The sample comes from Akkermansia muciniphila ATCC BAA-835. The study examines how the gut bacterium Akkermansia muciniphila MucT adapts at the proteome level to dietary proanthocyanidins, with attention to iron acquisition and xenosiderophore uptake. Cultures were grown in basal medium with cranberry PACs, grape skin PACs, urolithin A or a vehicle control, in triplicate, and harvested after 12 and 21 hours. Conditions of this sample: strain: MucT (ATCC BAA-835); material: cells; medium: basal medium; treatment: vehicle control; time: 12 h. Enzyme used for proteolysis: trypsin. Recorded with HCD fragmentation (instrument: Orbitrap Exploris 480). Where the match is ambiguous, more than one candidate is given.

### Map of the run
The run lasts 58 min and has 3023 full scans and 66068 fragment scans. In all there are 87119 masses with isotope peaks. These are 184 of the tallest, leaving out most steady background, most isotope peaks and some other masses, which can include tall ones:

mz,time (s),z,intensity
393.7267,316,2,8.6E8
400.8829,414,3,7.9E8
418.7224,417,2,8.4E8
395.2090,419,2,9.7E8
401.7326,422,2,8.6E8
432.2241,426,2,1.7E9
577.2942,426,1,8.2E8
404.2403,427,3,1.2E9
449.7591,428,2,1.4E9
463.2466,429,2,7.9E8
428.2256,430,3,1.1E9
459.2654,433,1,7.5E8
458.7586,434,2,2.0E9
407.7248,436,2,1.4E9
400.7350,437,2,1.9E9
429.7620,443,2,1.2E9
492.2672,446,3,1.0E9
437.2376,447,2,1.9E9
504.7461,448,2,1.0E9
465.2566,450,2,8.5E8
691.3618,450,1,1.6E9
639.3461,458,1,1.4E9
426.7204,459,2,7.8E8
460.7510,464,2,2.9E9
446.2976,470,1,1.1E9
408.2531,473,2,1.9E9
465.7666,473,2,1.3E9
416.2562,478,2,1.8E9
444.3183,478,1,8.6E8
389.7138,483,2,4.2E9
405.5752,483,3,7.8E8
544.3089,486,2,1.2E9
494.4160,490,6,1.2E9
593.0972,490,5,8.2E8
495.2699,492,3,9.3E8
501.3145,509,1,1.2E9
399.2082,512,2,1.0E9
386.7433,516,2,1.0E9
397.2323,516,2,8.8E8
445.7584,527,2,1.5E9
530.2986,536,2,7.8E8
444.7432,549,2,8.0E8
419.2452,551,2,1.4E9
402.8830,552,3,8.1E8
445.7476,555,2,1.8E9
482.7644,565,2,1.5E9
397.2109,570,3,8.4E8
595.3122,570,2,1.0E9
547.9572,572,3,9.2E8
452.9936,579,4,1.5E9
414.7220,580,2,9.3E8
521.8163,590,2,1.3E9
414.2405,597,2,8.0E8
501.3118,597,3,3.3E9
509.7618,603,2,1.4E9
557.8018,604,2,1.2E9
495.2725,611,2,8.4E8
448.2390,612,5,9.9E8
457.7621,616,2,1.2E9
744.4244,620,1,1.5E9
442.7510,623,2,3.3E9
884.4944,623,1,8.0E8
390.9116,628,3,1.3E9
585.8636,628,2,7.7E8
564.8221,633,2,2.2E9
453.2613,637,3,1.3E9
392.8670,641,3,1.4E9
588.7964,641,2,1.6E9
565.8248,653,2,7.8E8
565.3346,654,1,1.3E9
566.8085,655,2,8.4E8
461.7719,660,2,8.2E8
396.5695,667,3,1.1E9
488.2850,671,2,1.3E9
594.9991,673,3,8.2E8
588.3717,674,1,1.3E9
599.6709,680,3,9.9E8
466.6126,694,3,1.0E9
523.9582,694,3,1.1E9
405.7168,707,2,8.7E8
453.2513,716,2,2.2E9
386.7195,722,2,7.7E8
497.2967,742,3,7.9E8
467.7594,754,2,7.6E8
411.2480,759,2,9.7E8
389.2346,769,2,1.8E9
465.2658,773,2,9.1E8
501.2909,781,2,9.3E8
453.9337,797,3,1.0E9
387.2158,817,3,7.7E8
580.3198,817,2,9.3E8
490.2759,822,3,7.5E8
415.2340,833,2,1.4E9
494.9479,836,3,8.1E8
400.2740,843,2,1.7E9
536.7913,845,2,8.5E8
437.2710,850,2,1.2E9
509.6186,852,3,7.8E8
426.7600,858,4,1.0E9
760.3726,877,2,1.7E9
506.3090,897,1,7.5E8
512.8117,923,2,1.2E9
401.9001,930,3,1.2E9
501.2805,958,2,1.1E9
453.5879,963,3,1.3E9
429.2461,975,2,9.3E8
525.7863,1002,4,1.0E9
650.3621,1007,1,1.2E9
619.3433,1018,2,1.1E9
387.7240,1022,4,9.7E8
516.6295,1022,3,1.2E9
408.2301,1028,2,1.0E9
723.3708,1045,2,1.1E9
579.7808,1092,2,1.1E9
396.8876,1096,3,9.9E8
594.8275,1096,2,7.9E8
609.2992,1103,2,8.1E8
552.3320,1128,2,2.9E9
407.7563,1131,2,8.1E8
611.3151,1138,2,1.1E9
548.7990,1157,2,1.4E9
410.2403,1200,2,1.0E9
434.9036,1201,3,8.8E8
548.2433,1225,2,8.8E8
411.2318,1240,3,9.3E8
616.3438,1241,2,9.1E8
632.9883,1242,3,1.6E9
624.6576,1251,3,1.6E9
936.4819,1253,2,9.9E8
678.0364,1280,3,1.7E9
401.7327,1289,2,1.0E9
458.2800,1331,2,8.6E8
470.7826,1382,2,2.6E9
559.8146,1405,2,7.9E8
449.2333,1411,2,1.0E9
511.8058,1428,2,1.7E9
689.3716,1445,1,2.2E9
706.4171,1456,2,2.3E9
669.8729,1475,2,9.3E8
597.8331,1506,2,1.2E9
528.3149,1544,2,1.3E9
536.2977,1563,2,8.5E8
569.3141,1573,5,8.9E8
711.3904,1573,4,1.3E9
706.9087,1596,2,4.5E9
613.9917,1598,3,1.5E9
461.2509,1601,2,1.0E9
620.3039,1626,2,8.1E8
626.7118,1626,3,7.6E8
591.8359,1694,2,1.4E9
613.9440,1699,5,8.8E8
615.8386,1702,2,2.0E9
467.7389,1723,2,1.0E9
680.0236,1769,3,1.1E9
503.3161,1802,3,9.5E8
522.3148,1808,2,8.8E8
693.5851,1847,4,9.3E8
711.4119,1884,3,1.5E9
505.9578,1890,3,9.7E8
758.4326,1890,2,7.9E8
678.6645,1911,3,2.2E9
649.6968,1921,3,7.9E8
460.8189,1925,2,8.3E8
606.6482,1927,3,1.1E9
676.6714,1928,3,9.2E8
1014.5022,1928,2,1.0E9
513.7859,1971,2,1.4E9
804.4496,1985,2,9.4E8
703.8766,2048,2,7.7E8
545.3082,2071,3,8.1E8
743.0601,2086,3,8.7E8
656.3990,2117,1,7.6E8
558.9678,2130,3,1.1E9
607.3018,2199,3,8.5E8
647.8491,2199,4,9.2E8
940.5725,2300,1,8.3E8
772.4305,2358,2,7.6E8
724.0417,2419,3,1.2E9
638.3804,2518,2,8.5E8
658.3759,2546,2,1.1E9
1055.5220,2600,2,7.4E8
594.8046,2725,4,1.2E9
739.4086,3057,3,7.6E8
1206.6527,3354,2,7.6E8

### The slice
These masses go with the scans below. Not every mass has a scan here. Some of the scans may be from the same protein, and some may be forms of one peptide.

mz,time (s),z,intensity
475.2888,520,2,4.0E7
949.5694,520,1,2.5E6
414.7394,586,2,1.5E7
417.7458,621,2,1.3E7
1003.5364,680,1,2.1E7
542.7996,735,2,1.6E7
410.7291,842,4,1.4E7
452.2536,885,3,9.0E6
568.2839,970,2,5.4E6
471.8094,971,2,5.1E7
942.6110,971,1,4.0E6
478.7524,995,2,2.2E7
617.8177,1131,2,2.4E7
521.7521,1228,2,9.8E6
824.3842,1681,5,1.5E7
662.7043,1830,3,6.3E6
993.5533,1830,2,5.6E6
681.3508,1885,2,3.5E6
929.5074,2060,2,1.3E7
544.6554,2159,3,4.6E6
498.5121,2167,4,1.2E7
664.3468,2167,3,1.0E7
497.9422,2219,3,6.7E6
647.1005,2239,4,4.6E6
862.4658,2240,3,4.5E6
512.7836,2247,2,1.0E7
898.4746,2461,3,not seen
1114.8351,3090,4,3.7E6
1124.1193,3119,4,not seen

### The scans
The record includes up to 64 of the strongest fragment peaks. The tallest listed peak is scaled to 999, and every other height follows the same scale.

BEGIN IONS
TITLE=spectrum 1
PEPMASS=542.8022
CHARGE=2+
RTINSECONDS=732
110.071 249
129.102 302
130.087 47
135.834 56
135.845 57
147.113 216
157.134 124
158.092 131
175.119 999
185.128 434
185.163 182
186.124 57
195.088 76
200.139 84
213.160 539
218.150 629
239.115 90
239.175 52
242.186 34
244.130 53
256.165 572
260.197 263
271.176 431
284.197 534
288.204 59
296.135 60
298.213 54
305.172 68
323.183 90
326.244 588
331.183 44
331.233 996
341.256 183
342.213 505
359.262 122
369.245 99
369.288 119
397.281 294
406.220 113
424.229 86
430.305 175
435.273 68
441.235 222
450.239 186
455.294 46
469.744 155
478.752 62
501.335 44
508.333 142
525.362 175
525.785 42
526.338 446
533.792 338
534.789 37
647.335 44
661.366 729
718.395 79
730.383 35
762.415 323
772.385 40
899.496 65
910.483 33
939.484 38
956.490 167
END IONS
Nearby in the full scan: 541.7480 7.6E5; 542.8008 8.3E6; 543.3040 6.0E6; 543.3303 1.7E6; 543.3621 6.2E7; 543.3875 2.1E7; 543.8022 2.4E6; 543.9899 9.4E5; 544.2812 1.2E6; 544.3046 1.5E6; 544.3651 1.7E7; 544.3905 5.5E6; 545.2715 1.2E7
Putative peptide: KGHTPEFLR - firm
Matched peaks: 110.07: Imm-H | 158.09: y1-NH3+ | 175.12: y1+ | 186.12: b2+ | 271.18: y2-NH3+ | 288.20: y2+ | 296.14: internal GHT | 305.17: b3-H2O+ | 323.18: b3+ | 331.18: y5++ | 406.22: b4-H2O+ | 424.23: b4+ | 435.27: y3+ | 441.24: y7-H2O++ | 450.24: y7++ | 469.74: y8-H2O++ | 478.75: y8++ | 533.79: parent-H2O++ | 661.37: y5+ | 762.42: y6+ | 910.48: b8+ | 939.48: y8-NH3+ | 956.49: y8+

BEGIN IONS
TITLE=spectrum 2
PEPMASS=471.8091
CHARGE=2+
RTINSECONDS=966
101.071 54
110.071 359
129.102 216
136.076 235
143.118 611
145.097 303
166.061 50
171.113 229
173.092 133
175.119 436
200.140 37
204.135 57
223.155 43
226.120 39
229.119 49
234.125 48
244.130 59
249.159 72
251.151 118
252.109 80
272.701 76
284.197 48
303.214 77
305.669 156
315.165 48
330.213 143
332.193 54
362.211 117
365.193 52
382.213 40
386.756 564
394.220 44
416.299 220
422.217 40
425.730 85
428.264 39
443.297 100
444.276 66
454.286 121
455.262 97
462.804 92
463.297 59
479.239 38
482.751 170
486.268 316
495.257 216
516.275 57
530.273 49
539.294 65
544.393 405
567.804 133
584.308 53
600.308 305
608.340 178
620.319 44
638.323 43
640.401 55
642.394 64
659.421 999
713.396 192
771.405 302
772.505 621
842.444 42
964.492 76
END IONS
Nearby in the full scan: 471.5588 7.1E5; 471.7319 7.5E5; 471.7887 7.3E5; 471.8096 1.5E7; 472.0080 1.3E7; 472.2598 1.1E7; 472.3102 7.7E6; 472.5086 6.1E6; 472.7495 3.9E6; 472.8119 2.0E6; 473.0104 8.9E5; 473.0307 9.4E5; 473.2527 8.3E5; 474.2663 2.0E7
Putative peptide: GLIDKLKR - firm
Matched peaks: 143.12: a2+ | 171.11: b2+ | 175.12: y1+ | 229.12: internal ID | 244.13: internal DK | 272.70: y4++ | 284.20: b3+ | 303.21: y2+ | 330.21: y5++ | 386.76: y6++ | 416.30: y3+ | 443.30: y7++ | 462.80: parent-H2O++ | 463.30: parent-NH3++ | 544.39: y4+ | 640.40: b6+ | 642.39: y5-NH3+ | 659.42: y5+ | 772.51: y6+
Probable second peptide in the scan: TAYLYQGK, charge 2, m/z 472.25; its peaks: 173.09: b2+ | 204.14: y2+ | 332.19: y3+ | 495.26: y4+ | 608.34: y5+ | 771.41: y6+ | 842.44: y7+

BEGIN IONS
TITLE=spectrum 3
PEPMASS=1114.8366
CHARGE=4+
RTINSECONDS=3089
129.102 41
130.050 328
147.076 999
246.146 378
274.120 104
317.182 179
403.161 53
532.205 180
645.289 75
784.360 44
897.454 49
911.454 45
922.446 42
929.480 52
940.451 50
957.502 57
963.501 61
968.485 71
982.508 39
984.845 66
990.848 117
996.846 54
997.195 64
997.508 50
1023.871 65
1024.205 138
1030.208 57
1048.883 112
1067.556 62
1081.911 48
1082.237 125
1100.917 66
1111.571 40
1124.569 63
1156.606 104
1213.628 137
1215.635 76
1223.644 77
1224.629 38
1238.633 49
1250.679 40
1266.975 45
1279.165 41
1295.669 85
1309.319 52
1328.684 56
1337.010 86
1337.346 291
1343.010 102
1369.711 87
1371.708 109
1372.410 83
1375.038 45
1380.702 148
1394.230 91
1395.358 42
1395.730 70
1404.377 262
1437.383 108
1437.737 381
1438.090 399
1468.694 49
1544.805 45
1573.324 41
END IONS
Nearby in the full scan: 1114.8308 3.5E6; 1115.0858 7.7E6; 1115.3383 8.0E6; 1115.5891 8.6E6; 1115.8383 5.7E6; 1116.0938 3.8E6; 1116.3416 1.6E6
Putative peptide: no peptide assigned

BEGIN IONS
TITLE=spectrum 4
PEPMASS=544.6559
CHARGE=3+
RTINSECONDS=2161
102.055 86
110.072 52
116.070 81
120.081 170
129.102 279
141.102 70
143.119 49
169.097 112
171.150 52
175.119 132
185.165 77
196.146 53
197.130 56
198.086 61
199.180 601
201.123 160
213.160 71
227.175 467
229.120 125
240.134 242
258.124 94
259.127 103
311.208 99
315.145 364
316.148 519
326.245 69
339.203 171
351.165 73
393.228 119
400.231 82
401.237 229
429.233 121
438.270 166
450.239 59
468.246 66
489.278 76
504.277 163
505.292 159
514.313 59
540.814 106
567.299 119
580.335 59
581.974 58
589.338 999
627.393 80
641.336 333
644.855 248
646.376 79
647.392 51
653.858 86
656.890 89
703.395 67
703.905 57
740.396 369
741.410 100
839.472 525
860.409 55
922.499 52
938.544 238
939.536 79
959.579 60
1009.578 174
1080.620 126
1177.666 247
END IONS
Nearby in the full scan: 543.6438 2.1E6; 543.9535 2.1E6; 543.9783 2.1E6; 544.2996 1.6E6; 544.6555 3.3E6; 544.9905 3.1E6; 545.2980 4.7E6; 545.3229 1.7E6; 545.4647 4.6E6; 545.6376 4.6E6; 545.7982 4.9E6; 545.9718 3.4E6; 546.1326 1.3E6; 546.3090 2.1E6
Putative peptide: ILVEPAAVVVHSLER - firm
Matched peaks: 102.06: Imm-E | 110.07: Imm-H | 141.10: internal PA-CO | 169.10: internal PA | 175.12: y1+ | 185.17: internal LV-CO | 199.18: a2+ | 201.12: internal SL | 213.16: internal LV | 227.18: b2+ | 229.12: internal VE | 240.13: internal PAA | 326.25: b3+ | 339.20: internal PAAV | 438.27: internal PAAVV | 504.28: y4+ | 505.29: y9++ | 540.81: y10++ | 580.34: y11-H2O++ | 589.34: y11++ | 641.34: y5+ | 644.86: y12-H2O++ | 653.86: y12++ | 703.40: y13++ | 839.47: y7+ | 938.54: y8+ | 1009.58: y9+ | 1080.62: y10+ | 1177.67: y11+

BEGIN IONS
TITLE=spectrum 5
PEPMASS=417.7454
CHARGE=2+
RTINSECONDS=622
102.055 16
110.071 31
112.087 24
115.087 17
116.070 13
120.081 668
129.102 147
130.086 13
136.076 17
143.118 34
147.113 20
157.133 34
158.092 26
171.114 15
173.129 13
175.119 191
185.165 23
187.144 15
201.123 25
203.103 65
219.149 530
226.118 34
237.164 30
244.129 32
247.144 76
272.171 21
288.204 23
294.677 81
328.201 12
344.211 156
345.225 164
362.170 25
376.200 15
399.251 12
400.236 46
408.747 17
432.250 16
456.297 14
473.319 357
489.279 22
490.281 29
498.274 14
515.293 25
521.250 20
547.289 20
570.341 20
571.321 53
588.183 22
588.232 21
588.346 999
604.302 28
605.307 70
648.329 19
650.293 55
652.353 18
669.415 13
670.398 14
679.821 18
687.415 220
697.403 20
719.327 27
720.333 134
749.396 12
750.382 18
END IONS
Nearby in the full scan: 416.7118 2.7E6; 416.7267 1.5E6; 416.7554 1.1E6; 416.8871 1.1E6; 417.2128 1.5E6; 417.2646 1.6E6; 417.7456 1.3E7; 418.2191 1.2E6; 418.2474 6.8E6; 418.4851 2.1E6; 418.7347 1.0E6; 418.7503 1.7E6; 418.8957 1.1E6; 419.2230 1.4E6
Putative peptide: FVDKGLR - firm
Matched peaks: 112.09: Imm-R-NH3 | 120.08: Imm-F | 143.12: internal GL-CO | 158.09: y1-NH3+ | 171.11: internal GL | 175.12: y1+ | 219.15: a2+ | 237.16: y4++ | 244.13: internal DK | 247.14: b2+ | 288.20: y2+ | 294.68: y5++ | 328.20: y3-NH3+ | 344.21: y6++ | 345.23: y3+ | 362.17: b3+ | 456.30: y4-NH3+ | 473.32: y4+ | 547.29: b5+ | 570.34: y5-H2O+ | 571.32: y5-NH3+ | 588.35: y5+ | 687.42: y6+

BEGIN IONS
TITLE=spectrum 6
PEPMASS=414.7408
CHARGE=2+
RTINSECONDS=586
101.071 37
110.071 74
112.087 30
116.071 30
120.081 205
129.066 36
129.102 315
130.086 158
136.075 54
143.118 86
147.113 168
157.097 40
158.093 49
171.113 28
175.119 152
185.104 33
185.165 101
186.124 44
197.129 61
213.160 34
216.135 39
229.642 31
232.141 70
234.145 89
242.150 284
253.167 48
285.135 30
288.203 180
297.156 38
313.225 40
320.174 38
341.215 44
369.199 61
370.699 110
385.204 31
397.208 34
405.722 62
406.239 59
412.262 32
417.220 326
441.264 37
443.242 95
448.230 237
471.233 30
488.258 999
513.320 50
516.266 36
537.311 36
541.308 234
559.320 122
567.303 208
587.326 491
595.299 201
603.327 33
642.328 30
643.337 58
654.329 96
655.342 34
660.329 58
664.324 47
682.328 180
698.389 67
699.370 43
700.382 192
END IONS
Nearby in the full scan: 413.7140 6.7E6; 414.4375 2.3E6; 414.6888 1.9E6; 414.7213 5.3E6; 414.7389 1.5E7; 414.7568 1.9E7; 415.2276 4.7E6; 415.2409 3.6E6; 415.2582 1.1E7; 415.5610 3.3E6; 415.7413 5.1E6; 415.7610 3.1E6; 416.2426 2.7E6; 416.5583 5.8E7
Putative peptide: GALVAGQGR - good
Matched peaks: 101.07: a2+ | 112.09: Imm-R-NH3 | 129.07: b2+ | 158.09: y1-NH3+ | 175.12: y1+ | 232.14: y2+ | 242.15: b3+ | 313.23: a4+ | 341.22: b4+ | 417.22: y4+ | 471.23: y5-NH3+ | 488.26: y5+ | 587.33: y6+

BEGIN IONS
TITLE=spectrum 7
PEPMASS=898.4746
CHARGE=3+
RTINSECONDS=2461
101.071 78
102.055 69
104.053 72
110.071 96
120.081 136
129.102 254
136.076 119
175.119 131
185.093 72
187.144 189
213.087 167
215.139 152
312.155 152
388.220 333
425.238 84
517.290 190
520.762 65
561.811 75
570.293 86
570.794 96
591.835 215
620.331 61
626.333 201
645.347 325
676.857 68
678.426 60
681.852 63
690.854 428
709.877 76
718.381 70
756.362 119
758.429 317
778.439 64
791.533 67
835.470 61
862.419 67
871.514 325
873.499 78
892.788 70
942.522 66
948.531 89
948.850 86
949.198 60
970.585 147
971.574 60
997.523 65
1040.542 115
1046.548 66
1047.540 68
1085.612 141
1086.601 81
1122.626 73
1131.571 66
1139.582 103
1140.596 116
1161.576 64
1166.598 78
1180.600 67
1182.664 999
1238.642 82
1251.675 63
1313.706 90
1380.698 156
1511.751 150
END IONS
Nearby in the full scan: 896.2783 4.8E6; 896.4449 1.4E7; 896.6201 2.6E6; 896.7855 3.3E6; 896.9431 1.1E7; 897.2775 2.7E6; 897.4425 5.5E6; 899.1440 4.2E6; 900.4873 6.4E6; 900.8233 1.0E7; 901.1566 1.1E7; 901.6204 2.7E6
Putative peptide: TLVKHVLDSEEEMPDVLIQGWVR - firm
Matched peaks: 101.07: Imm-Q | 102.06: Imm-E | 104.05: Imm-M | 110.07: Imm-H | 175.12: y1+ | 185.09: internal PD-CO | 187.14: a2+ | 213.09: internal PD | 215.14: b2+ | 312.16: internal PDV | 425.24: internal PDVL | 517.29: y4+ | 561.81: b10++ | 591.84: y10++ | 626.33: b11++ | 645.35: y5+ | 678.43: b6+ | 681.85: b12-H2O++ | 690.85: b12++ | 758.43: y6+ | 862.42: b15++ | 871.51: y7+ | 892.79: parent-NH3+++ | 970.59: y8+ | 1085.61: y9+ | 1122.63: b10+ | 1182.66: y10+ | 1251.68: b11+ | 1313.71: y11+ | 1380.70: b12+ | 1511.75: b13+

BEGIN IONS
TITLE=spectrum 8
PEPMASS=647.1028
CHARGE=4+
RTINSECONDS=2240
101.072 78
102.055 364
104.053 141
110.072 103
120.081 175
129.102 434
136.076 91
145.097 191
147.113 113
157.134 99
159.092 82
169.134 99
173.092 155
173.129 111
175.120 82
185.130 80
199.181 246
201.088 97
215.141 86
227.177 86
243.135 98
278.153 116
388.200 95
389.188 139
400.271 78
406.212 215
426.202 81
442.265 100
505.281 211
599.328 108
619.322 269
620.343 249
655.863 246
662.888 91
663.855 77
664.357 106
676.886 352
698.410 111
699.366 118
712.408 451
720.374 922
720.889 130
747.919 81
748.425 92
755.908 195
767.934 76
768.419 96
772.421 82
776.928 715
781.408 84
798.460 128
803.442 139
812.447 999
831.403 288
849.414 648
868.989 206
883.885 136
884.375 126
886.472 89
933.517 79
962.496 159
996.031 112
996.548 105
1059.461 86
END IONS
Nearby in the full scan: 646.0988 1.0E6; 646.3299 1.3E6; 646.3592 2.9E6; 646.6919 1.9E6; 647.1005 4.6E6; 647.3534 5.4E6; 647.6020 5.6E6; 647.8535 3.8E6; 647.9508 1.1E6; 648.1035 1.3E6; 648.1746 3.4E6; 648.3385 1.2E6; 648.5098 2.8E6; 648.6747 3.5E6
Putative peptide: LISHRFKLDEIAEALETNVQMK - firm
Matched peaks: 101.07: Imm-Q | 102.06: Imm-E | 104.05: Imm-M | 110.07: Imm-H | 120.08: Imm-F | 129.10: y1-H2O+ | 147.11: y1+ | 157.13: internal IA-CO | 173.09: internal AE-CO | 185.13: internal IA | 199.18: a2+ | 201.09: internal AE | 215.14: internal EI-CO | 227.18: b2+ | 243.14: internal EI | 278.15: y2+ | 388.20: y3-H2O+ | 389.19: y3-NH3+ | 406.21: y3+ | 505.28: y4+ | 619.32: y5+ | 620.34: b10++ | 676.89: b11++ | 712.41: b12++ | 720.37: y6+ | 768.42: b13-NH3++ | 776.93: b13++ | 803.44: b14-H2O++ | 812.45: b14++ | 831.40: y7-H2O+ | 849.41: y7+ | 868.99: b15++ | 933.52: b16++ | 962.50: y8+

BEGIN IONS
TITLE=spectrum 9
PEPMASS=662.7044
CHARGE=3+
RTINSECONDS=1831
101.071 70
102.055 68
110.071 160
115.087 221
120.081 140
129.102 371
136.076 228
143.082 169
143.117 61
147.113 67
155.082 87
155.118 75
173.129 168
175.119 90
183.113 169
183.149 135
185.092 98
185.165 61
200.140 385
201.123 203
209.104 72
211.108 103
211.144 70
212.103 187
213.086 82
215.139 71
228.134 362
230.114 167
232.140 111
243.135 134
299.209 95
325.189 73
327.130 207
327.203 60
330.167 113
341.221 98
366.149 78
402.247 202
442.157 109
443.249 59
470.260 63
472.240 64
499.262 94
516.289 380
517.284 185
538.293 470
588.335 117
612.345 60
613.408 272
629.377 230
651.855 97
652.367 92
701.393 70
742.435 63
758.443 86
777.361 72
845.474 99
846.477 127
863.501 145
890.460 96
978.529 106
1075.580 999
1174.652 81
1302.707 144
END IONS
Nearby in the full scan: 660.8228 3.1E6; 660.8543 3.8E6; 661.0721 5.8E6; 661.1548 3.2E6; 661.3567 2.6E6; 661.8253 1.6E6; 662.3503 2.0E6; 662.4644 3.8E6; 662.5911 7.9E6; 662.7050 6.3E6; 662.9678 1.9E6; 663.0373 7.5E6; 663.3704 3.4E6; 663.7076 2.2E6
Putative peptide: AASLELVGAVPDSYPLQKK - firm
Matched peaks: 101.07: Imm-Q | 102.06: Imm-E | 115.09: a2+ | 129.10: y1-H2O+ | 136.08: Imm-Y | 143.08: b2+ | 147.11: y1+ | 212.10: b3-H2O+ | 228.13: internal VGA | 230.11: b3+ | 325.19: b4-H2O+ | 327.20: internal VGAV | 330.17: internal SLE | 341.22: internal LVGA | 443.25: internal SLEL | 472.24: b5+ | 538.29: y9++ | 613.41: y5+ | 651.86: y12++ | 701.39: y13++ | 846.48: y7-NH3+ | 863.50: y7+ | 978.53: y8+ | 1075.58: y9+ | 1174.65: y10+ | 1302.71: y12+

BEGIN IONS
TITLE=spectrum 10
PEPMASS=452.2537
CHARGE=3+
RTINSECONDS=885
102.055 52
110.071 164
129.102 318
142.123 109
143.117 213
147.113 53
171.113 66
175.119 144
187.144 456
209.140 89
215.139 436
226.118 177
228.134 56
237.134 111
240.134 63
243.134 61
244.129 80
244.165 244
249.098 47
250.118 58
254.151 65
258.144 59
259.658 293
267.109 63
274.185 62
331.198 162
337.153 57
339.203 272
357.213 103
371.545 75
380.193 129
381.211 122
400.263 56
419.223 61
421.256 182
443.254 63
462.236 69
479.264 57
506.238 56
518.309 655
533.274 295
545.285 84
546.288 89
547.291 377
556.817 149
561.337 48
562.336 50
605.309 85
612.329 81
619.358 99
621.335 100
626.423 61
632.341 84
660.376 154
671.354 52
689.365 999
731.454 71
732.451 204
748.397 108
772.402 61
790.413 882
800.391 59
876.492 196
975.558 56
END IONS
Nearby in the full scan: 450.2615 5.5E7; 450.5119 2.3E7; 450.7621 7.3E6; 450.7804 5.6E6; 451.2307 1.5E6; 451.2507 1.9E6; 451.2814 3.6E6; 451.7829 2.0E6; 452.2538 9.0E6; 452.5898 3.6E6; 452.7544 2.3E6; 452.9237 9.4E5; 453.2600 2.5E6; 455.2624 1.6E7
Putative peptide: LEHVKETPFVR - firm
Matched peaks: 102.06: Imm-E | 110.07: Imm-H | 175.12: y1+ | 215.14: a2+ | 240.13: b4++ | 243.13: b2+ | 259.66: y4++ | 274.19: y2+ | 339.20: internal VKE-H2O | 357.21: internal VKE | 371.55: y9+++ | 380.19: b3+ | 419.22: b7++ | 421.26: y3+ | 479.26: b4+ | 518.31: y4+ | 556.82: y9++ | 612.33: y10-H2O++ | 619.36: y5+ | 621.34: y10++ | 748.40: y6+ | 876.49: y7+ | 975.56: y8+

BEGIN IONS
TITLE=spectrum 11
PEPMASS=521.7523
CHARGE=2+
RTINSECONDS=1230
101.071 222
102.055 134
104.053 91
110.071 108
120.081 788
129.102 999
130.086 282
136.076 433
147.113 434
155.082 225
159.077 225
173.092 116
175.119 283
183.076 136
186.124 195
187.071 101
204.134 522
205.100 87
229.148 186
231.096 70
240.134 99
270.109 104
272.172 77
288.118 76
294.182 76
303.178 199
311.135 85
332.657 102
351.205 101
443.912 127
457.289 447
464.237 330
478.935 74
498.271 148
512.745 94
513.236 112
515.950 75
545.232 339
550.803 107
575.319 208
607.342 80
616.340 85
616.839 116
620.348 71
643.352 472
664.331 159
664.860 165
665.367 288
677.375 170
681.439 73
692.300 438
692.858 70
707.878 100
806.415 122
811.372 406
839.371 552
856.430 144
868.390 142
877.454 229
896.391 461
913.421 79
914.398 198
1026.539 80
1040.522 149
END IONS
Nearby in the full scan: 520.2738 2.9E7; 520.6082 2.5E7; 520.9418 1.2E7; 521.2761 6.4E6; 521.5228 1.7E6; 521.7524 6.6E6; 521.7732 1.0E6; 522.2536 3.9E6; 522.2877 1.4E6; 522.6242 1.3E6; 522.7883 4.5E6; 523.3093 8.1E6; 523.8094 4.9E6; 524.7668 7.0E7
Putative peptide: DASRDFFGK - firm
Matched peaks: 120.08: Imm-F | 129.10: y1-H2O+ | 130.09: y1-NH3+ | 147.11: y1+ | 159.08: a2+ | 186.12: y2-H2O+ | 187.07: b2+ | 204.13: y2+ | 351.21: y3+ | 464.24: y8++ | 498.27: y4+ | 512.75: parent-H2O++ | 513.24: parent-NH3++ | 545.23: b5+ | 692.30: b6+ | 811.37: a7+ | 839.37: b7+ | 856.43: y7+ | 868.39: a8+ | 896.39: b8+

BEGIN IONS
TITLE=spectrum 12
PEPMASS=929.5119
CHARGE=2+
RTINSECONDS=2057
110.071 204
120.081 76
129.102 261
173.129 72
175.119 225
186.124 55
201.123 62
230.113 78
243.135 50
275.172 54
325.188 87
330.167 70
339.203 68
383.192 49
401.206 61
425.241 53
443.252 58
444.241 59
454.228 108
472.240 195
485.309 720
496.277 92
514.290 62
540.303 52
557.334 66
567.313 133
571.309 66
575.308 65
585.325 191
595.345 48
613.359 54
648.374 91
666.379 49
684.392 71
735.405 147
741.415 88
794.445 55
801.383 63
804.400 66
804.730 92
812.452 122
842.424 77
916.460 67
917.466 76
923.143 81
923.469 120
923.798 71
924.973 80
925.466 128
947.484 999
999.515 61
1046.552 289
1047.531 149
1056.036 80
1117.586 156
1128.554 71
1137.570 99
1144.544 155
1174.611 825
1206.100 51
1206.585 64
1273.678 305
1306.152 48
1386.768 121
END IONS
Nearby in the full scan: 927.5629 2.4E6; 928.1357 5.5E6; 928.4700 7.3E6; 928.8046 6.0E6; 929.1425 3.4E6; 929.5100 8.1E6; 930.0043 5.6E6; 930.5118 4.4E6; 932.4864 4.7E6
Compared with scan 9, this peptide measures about 128.08 Da lighter. Recurring here: scan 9's b3+ and b5+. Moved by the same mass: scan 9's y7+ to 735.41 (y6+ here), y9+ to 947.48 (y8+ here), y10+ to 1046.55 (y9+ here), y12+ to 1174.61 (y11+ here).
Putative peptide: AASLELVGAVPDSYPLQK - good
Matched peaks: 129.10: y1-H2O+ | 173.13: internal SL-CO | 201.12: internal SL | 230.11: b3+ | 243.14: internal LE | 275.17: y2+ | 325.19: b4-H2O+ | 330.17: internal SLE | 339.20: internal PLQ | 383.19: internal AVPD | 401.21: internal ASLE | 443.25: internal SLEL | 454.23: b5-H2O+ | 472.24: b5+ | 485.31: y4+ | 567.31: b6-H2O+ | 585.33: b6+ | 648.37: y5+ | 666.38: b7-H2O+ | 684.39: b7+ | 735.41: y6+ | 741.42: b8+ | 794.45: b9-H2O+ | 812.45: b9+ | 947.48: y8+ | 1046.55: y9+ | 1117.59: y10+ | 1174.61: y11+ | 1273.68: y12+ | 1386.77: y13+

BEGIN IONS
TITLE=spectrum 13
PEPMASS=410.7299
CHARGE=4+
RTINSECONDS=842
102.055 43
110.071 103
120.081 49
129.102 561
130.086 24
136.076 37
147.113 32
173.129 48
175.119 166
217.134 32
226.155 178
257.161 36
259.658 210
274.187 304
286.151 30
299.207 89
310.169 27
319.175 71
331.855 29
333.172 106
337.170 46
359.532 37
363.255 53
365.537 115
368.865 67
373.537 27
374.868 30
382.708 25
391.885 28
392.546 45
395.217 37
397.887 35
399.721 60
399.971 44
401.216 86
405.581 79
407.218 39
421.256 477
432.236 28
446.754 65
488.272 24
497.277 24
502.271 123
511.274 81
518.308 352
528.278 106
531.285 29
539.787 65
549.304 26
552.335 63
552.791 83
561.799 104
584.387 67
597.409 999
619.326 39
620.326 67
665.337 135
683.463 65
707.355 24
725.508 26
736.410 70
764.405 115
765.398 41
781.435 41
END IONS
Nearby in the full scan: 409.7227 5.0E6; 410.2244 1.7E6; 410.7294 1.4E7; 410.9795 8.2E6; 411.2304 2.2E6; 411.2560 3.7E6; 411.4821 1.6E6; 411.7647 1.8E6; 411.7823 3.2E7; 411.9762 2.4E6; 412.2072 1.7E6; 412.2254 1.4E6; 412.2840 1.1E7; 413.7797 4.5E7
Relative to scan 10, the neutral mass is about 285.15 Da heavier. Shared peaks include that scan's y1+, y2+, y3+, y4+ and y4++. Shifted by that mass, divided by the ion's charge: scan 10's b2+ to 528.28 (b4+ here), b3+ to 665.34 (b5+ here), b4+ to 764.41 (b6+ here), b4++ to 382.71 (b6++ here), b7++ to 561.80 (b9++ here).
Putative peptide: ERLEHVKETPFVR - firm
Matched peaks: 102.06: a1+ | 110.07: Imm-H | 120.08: Imm-F | 175.12: y1+ | 257.16: y2-NH3+ | 259.66: y4++ | 274.19: y2+ | 286.15: b2+ | 333.17: b5++ | 374.87: b9+++ | 382.71: b6++ | 407.22: b10+++ | 421.26: y3+ | 446.75: b7++ | 502.27: b8-H2O++ | 511.27: b8++ | 518.31: y4+ | 528.28: b4+ | 552.79: b9-H2O++ | 561.80: b9++ | 665.34: b5+ | 736.41: a6+ | 764.41: b6+

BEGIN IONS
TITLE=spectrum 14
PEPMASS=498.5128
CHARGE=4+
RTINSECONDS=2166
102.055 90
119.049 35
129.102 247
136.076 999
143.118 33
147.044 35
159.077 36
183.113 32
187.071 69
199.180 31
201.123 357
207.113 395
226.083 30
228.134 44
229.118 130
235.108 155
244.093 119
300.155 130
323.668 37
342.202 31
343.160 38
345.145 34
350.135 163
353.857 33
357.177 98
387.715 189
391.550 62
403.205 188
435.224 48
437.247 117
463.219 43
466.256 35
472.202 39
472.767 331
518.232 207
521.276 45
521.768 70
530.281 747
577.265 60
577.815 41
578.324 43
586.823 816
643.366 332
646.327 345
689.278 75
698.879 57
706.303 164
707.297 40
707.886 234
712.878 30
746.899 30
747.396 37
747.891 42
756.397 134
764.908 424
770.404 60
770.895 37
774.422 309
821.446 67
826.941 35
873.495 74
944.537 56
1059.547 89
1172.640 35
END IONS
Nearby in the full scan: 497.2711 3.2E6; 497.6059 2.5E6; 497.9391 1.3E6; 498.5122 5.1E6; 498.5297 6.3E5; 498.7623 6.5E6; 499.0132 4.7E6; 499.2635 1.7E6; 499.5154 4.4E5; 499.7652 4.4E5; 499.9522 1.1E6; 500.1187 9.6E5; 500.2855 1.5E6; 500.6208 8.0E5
Putative peptide: YADLNELLDAVKKDNGGR - firm
Matched peaks: 102.06: Imm-E | 136.08: Imm-Y | 159.08: internal AD-CO | 187.07: internal AD | 201.12: internal DL-CO | 207.11: a2+ | 226.08: internal NE-H2O | 228.13: internal LN | 229.12: internal DL | 235.11: b2+ | 244.09: internal NE | 300.16: internal ADL | 323.67: y6++ | 342.20: internal LLD | 343.16: internal DLN | 350.14: b3+ | 353.86: y10+++ | 357.18: internal LNE | 387.72: y7++ | 391.55: y11+++ | 403.21: y4+ | 435.22: a4+ | 437.25: y8++ | 463.22: b4+ | 472.20: internal DLNE | 472.77: y9++ | 518.23: y5+ | 521.28: y10-H2O++ | 521.77: y10-NH3++ | 530.28: y10++ | 577.27: b5+ | 577.82: y11-H2O++ | 586.82: y11++ | 643.37: y12++ | 646.33: y6+ | 689.28: b6-NH3+ | 698.88: y13-H2O++ | 706.30: b6+ | 707.89: y13++ | 764.91: y14++ | 774.42: y7+ | 821.45: y15++ | 873.50: y8+ | 1059.55: y10+ | 1172.64: y11+

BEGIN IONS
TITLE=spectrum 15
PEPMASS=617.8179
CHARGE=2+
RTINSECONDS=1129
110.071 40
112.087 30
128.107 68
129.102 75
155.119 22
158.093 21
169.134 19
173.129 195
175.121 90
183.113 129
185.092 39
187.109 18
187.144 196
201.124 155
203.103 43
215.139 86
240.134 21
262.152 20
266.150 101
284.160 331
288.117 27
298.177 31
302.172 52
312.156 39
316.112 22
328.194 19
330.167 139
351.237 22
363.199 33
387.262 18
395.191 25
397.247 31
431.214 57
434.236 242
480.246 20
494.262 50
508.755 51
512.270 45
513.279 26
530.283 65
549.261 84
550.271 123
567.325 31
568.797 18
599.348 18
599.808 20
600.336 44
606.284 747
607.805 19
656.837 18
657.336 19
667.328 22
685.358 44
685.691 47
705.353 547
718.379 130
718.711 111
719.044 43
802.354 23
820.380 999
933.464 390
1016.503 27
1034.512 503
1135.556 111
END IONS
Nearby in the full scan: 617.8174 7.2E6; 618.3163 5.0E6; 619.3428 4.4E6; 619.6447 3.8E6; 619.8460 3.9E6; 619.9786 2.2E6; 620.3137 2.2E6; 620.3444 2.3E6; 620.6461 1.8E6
Putative peptide: VTTLDVGDATSR - firm
Matched peaks: 112.09: Imm-R-NH3 | 158.09: y1-NH3+ | 173.13: a2+ | 175.12: y1+ | 183.11: b2-H2O+ | 185.09: internal TT-H2O | 187.14: internal TL-CO | 201.12: b2+ | 203.10: internal TT | 215.14: internal TL | 262.15: y2+ | 284.16: b3-H2O+ | 288.12: internal DAT | 302.17: b3+ | 312.16: internal TLD-H2O | 330.17: internal TLD | 363.20: y3+ | 397.25: b4-H2O+ | 431.21: internal TTLD | 434.24: y4+ | 508.76: y10-H2O++ | 512.27: b5-H2O+ | 530.28: b5+ | 549.26: y5+ | 606.28: y6+ | 705.35: y7+ | 820.38: y8+ | 933.46: y9+ | 1016.50: y10-H2O+ | 1034.51: y10+ | 1135.56: y11+

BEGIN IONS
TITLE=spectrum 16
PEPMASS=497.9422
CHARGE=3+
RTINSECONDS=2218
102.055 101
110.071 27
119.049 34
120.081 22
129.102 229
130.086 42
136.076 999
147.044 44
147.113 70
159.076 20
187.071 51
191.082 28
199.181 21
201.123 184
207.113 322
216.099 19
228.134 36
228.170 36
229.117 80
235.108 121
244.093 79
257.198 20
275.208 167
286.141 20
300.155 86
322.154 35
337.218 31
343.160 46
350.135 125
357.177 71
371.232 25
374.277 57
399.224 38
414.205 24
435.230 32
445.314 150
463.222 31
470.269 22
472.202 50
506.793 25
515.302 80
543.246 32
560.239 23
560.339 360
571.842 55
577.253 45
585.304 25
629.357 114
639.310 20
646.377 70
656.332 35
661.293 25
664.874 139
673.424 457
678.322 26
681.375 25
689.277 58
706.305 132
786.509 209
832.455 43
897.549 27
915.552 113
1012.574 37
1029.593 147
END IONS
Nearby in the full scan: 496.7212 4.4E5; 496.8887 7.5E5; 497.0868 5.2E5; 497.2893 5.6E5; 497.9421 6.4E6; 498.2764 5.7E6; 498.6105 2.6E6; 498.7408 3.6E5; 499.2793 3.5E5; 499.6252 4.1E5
Relative to scan 14, this peptide measures about 499.22 Da lighter. Shared peaks include scan 14's b2+, b3+, b4+ and b6+. Shifted by that mass: scan 14's y6+ to 147.11 (y1+ here), y7+ to 275.21 (y2+ here), y8+ to 374.28 (y3+ here), y10+ to 560.34 (y5+ here), y11+ to 673.42 (y6+ here).
Putative peptide: YADLNELLDAVKK - firm
Matched peaks: 102.06: Imm-E | 129.10: y1-H2O+ | 130.09: y1-NH3+ | 136.08: Imm-Y | 147.11: y1+ | 159.08: internal AD-CO | 187.07: internal AD | 201.12: internal DL-CO | 207.11: a2+ | 216.10: internal NE-CO | 228.13: internal LN | 228.17: internal VK | 229.12: internal DL | 235.11: b2+ | 244.09: internal NE | 257.20: y2-H2O+ | 275.21: y2+ | 286.14: internal DAV | 300.16: internal ADL | 337.22: y6++ | 343.16: internal DLN | 350.14: b3+ | 357.18: internal LNE | 374.28: y3+ | 399.22: internal LDAV | 445.31: y4+ | 463.22: b4+ | 472.20: internal DLNE | 506.79: y9-NH3++ | 515.30: y9++ | 560.24: b5-NH3+ | 560.34: y5+ | 571.84: y10++ | 629.36: y11++ | 664.87: y12++ | 673.42: y6+ | 689.28: b6-NH3+ | 706.31: b6+ | 786.51: y7+ | 897.55: y8-H2O+ | 915.55: y8+ | 1012.57: y9-NH3+ | 1029.59: y9+

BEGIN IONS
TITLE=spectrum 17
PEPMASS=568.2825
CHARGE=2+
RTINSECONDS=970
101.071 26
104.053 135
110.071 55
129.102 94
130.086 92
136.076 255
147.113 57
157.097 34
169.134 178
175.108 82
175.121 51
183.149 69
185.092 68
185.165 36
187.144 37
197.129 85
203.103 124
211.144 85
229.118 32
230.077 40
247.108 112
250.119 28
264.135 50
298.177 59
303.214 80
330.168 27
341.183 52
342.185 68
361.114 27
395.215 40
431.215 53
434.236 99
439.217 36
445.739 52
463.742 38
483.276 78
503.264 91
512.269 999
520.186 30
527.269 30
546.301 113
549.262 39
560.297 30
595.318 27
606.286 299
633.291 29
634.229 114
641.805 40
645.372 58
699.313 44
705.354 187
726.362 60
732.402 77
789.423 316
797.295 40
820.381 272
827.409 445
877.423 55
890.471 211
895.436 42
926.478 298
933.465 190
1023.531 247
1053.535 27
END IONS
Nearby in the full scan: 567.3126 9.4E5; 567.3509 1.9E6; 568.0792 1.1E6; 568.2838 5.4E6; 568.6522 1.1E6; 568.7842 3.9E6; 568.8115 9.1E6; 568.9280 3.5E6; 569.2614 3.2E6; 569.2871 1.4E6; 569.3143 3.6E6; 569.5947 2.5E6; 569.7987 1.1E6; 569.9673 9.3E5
Relative to scan 15, this peptide measures about 99.07 Da lighter. Shared peaks include that scan's y1+, y4+, y5+, y6+, y7+, y8+ and y9+. Moved by the same mass: that scan's b3+ to 203.10 (b2+ here), b5+ to 431.22 (b4+ here).
Putative peptide: TTLDVGDATSR - firm
Matched peaks: 175.11: a2+ | 175.12: y1+ | 185.09: b2-H2O+ | 203.10: b2+ | 298.18: b3-H2O+ | 330.17: internal TLD | 431.22: b4+ | 434.24: y4+ | 512.27: b5-H2O+ | 549.26: y5+ | 606.29: y6+ | 705.35: y7+ | 820.38: y8+ | 933.47: y9+

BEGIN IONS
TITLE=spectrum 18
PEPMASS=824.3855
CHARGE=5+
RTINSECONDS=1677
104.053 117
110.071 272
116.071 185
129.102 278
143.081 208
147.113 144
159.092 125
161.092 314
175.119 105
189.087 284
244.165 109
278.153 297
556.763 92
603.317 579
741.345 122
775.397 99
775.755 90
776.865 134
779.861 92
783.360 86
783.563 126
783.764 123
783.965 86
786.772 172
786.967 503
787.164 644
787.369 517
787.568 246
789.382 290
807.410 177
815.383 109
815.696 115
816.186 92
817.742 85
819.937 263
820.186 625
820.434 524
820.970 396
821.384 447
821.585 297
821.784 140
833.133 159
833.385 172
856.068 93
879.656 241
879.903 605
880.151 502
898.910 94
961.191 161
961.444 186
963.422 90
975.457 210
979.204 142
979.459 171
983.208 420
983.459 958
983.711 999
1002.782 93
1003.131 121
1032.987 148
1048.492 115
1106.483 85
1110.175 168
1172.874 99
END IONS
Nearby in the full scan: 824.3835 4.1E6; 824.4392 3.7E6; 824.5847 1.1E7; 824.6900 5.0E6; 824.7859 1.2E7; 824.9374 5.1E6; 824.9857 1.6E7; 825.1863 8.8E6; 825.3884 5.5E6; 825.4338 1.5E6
Putative peptide: unidentified

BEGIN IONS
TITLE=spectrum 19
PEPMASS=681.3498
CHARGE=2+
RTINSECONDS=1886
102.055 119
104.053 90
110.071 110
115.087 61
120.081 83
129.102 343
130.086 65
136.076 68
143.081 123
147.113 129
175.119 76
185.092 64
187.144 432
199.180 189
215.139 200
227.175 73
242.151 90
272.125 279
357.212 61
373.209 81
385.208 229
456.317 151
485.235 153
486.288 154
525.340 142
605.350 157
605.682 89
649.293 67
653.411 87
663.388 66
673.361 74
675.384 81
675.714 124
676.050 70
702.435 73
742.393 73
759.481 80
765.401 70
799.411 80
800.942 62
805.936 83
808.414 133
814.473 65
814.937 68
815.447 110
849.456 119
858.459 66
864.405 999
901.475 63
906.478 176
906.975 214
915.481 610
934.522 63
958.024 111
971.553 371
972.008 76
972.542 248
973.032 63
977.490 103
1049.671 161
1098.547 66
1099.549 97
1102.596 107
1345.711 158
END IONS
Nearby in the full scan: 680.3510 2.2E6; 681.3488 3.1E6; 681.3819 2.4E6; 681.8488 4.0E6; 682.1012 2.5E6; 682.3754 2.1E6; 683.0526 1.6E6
Putative peptide: AAELLPSFSRPC[Propionamide] - speculative
Matched peaks: 102.06: Imm-E | 115.09: a2+ | 120.08: Imm-F | 143.08: b2+ | 272.13: b3+ | 357.21: a4+ | 385.21: b4+ | 864.41: y7+ | 977.49: y8+

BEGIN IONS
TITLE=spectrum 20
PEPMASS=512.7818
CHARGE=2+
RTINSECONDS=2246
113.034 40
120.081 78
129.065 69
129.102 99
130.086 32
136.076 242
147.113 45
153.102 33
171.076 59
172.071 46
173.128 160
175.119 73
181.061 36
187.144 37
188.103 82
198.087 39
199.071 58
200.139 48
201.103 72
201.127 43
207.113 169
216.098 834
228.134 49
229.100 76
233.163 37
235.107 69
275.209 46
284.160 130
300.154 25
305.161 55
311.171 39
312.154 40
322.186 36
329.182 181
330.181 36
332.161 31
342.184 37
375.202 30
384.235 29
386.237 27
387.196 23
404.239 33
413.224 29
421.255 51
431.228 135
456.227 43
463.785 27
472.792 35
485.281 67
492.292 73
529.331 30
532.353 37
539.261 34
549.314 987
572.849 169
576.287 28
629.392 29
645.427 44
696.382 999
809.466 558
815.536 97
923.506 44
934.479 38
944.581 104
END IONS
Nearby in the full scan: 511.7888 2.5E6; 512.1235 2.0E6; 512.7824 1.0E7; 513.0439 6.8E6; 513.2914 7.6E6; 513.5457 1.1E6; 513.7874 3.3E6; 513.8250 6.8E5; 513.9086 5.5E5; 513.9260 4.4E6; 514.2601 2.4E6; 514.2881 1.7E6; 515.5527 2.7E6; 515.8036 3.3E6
Putative peptide: TNLFGAVFR - firm
Matched peaks: 120.08: Imm-F | 129.07: internal GA | 175.12: y1+ | 188.10: a2+ | 198.09: b2-H2O+ | 199.07: b2-NH3+ | 200.14: internal NL-CO | 216.10: b2+ | 228.13: internal NL | 305.16: y2-NH3+ | 311.17: b3-H2O+ | 312.15: b3-NH3+ | 322.19: y2+ | 329.18: b3+ | 375.20: internal NLF | 421.26: y3+ | 492.29: y4+ | 549.31: y5+ | 696.38: y6+ | 809.47: y7+ | 923.51: y8+
Probable second peptide in the scan: YAPMLNTLSLEGLLKEKK, charge 4, m/z 512.79; its peaks: 147.11: y1+ | 235.11: b2+ | 275.21: y2+ | 332.16: b3+ | 576.29: b5+ | 645.43: y5+ | 815.54: y7+ | 944.58: y8+

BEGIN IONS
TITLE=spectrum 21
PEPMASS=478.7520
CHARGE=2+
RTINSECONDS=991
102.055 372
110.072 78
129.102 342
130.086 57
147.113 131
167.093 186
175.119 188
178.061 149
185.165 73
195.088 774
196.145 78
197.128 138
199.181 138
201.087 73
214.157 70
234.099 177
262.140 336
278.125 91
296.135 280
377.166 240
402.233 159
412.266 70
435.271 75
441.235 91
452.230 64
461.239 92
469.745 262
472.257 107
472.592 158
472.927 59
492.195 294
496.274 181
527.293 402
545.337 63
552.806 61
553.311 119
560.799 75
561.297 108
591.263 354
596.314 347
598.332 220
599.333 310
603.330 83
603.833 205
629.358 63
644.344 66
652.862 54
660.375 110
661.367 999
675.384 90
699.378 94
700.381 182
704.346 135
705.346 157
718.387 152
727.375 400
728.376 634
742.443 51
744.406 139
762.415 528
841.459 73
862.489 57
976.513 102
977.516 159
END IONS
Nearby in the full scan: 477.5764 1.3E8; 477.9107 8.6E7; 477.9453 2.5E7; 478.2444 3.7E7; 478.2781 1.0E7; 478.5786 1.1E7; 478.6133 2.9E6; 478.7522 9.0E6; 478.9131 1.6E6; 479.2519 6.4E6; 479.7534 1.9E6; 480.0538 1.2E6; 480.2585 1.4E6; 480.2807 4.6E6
Relative to scan 1, this peptide measures about 128.10 Da lighter. Recurring here: that scan's y1+, y3+, y5+ and y6+. Shifted by that mass: scan 1's b3+ to 195.09 (b2+ here), b4+ to 296.14 (b3+ here).
Putative peptide: GHTPEFLR - firm
Matched peaks: 102.06: Imm-E | 110.07: Imm-H | 167.09: a2+ | 175.12: y1+ | 195.09: b2+ | 278.13: b3-H2O+ | 296.14: b3+ | 435.27: y3+ | 441.24: y7-H2O++ | 469.75: parent-H2O++ | 644.34: y5-NH3+ | 661.37: y5+ | 744.41: y6-H2O+ | 762.42: y6+
Probable second peptide in the scan: GRVVDAEIVDDDK, charge 3, m/z 477.58; its peaks: 147.11: y1+ | 262.14: y2+ | 377.17: y3+ | 412.27: b4+ | 492.20: y4+ | 527.29: b5+ | 591.26: y5+ | 598.33: b6+ | 704.35: y6+ | 727.38: b7+

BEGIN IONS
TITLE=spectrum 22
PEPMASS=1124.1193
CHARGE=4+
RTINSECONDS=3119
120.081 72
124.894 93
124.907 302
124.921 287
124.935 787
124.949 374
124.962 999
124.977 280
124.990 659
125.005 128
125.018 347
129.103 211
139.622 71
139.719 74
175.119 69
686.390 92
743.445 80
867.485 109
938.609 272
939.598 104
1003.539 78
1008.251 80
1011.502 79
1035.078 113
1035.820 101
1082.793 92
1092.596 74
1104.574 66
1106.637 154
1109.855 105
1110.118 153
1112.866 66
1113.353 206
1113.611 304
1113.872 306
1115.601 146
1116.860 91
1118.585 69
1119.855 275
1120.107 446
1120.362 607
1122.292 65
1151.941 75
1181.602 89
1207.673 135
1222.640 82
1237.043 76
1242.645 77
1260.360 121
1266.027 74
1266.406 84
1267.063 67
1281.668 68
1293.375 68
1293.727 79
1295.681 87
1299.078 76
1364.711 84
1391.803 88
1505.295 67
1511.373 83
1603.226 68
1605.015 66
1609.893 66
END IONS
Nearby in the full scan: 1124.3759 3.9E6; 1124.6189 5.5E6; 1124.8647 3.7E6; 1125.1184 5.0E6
Putative peptide: none found

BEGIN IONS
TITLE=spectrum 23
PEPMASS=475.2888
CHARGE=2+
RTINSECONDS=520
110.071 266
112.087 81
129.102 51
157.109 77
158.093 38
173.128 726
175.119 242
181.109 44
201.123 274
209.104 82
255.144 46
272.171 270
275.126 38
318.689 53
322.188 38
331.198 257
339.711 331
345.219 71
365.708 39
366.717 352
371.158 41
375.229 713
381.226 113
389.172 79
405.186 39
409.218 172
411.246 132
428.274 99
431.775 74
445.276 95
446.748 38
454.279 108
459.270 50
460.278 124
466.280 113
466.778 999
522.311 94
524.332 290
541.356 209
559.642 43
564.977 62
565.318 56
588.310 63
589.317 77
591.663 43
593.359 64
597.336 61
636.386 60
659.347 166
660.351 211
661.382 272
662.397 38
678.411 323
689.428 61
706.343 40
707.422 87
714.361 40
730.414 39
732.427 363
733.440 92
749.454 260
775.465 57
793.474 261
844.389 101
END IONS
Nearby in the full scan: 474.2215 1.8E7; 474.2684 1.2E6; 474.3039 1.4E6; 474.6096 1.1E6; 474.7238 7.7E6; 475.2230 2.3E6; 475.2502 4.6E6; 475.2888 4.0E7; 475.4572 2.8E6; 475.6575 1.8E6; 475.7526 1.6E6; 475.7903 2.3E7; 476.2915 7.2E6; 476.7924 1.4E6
Putative peptide: SIAHLRPR - firm
Matched peaks: 110.07: Imm-H | 112.09: Imm-R-NH3 | 157.11: y1-H2O+ | 158.09: y1-NH3+ | 173.13: a2+ | 175.12: y1+ | 181.11: internal AH-CO | 201.12: b2+ | 209.10: internal AH | 255.14: y2-NH3+ | 272.17: y2+ | 322.19: internal IAH | 331.20: b6-NH3++ | 339.71: b6++ | 366.72: y6-NH3++ | 375.23: y6++ | 381.23: a4+ | 409.22: b4+ | 411.25: y3-NH3+ | 428.27: y3+ | 431.78: y7++ | 466.28: parent-H2O++ | 466.78: parent-NH3++ | 522.31: b5+ | 524.33: y4-NH3+ | 541.36: y4+ | 661.38: b6-NH3+ | 678.41: b6+ | 732.43: y6-NH3+ | 749.45: y6+ | 775.47: b7+

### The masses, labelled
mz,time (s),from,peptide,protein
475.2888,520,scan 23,SIAHLRPR,asnS
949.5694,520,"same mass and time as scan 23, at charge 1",SIAHLRPR,asnS
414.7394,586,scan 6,GALVAGQGR,asnS
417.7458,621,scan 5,FVDKGLR,asnS
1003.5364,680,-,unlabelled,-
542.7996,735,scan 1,KGHTPEFLR,asnS
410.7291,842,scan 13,ERLEHVKETPFVR,asnS
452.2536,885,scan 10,LEHVKETPFVR,asnS
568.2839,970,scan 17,TTLDVGDATSR,asnS
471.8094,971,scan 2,GLIDKLKR,Phage holin family protein (B2ULW3)
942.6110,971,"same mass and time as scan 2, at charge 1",GLIDKLKR,Phage holin family protein (B2ULW3)
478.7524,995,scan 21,GHTPEFLR,asnS
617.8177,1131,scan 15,VTTLDVGDATSR,asnS
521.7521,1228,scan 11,DASRDFFGK,asnS
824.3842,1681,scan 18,unlabelled,-
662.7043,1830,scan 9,AASLELVGAVPDSYPLQKK,asnS
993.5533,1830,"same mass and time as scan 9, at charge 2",AASLELVGAVPDSYPLQKK,asnS
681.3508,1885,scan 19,AAELLPSFSRPC[Propionamide] (only a guess),"dxr, if the peptide is right"
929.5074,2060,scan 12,AASLELVGAVPDSYPLQK,asnS
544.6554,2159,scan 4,ILVEPAAVVVHSLER,Alcohol dehydrogenase zinc-binding domain protein (B2UPP7)
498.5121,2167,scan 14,YADLNELLDAVKKDNGGR,Alcohol dehydrogenase zinc-binding domain protein (B2UPP7)
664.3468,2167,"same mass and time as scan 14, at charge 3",YADLNELLDAVKKDNGGR,Alcohol dehydrogenase zinc-binding domain protein (B2UPP7)
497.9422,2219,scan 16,YADLNELLDAVKK,Alcohol dehydrogenase zinc-binding domain protein (B2UPP7)
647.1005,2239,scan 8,LISHRFKLDEIAEALETNVQMK,Alcohol dehydrogenase zinc-binding domain protein (B2UPP7)
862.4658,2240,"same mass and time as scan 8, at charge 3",LISHRFKLDEIAEALETNVQMK,Alcohol dehydrogenase zinc-binding domain protein (B2UPP7)
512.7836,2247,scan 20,TNLFGAVFR,asnS
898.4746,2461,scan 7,TLVKHVLDSEEEMPDVLIQGWVR,asnS
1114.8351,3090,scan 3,unlabelled,-
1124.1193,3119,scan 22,unlabelled,-

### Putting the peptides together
- Scans 1, 5, 6, 7, 9, 10, 11, 12, 13, 15, 17, 20, 21 and 23: 14 peptides of Asparagine--tRNA ligase (asnS, B2UPZ1). These scans cover residues 5-27, 76-84, 91-134, 174-194 and 281-300 of its 456 residues.
- Scans 4, 8, 14 and 16: 4 peptides of Alcohol dehydrogenase zinc-binding domain protein (Amuc_2116, B2UPP7). These scans cover residues 157-171, 235-252 and 338-359 of its 373 residues.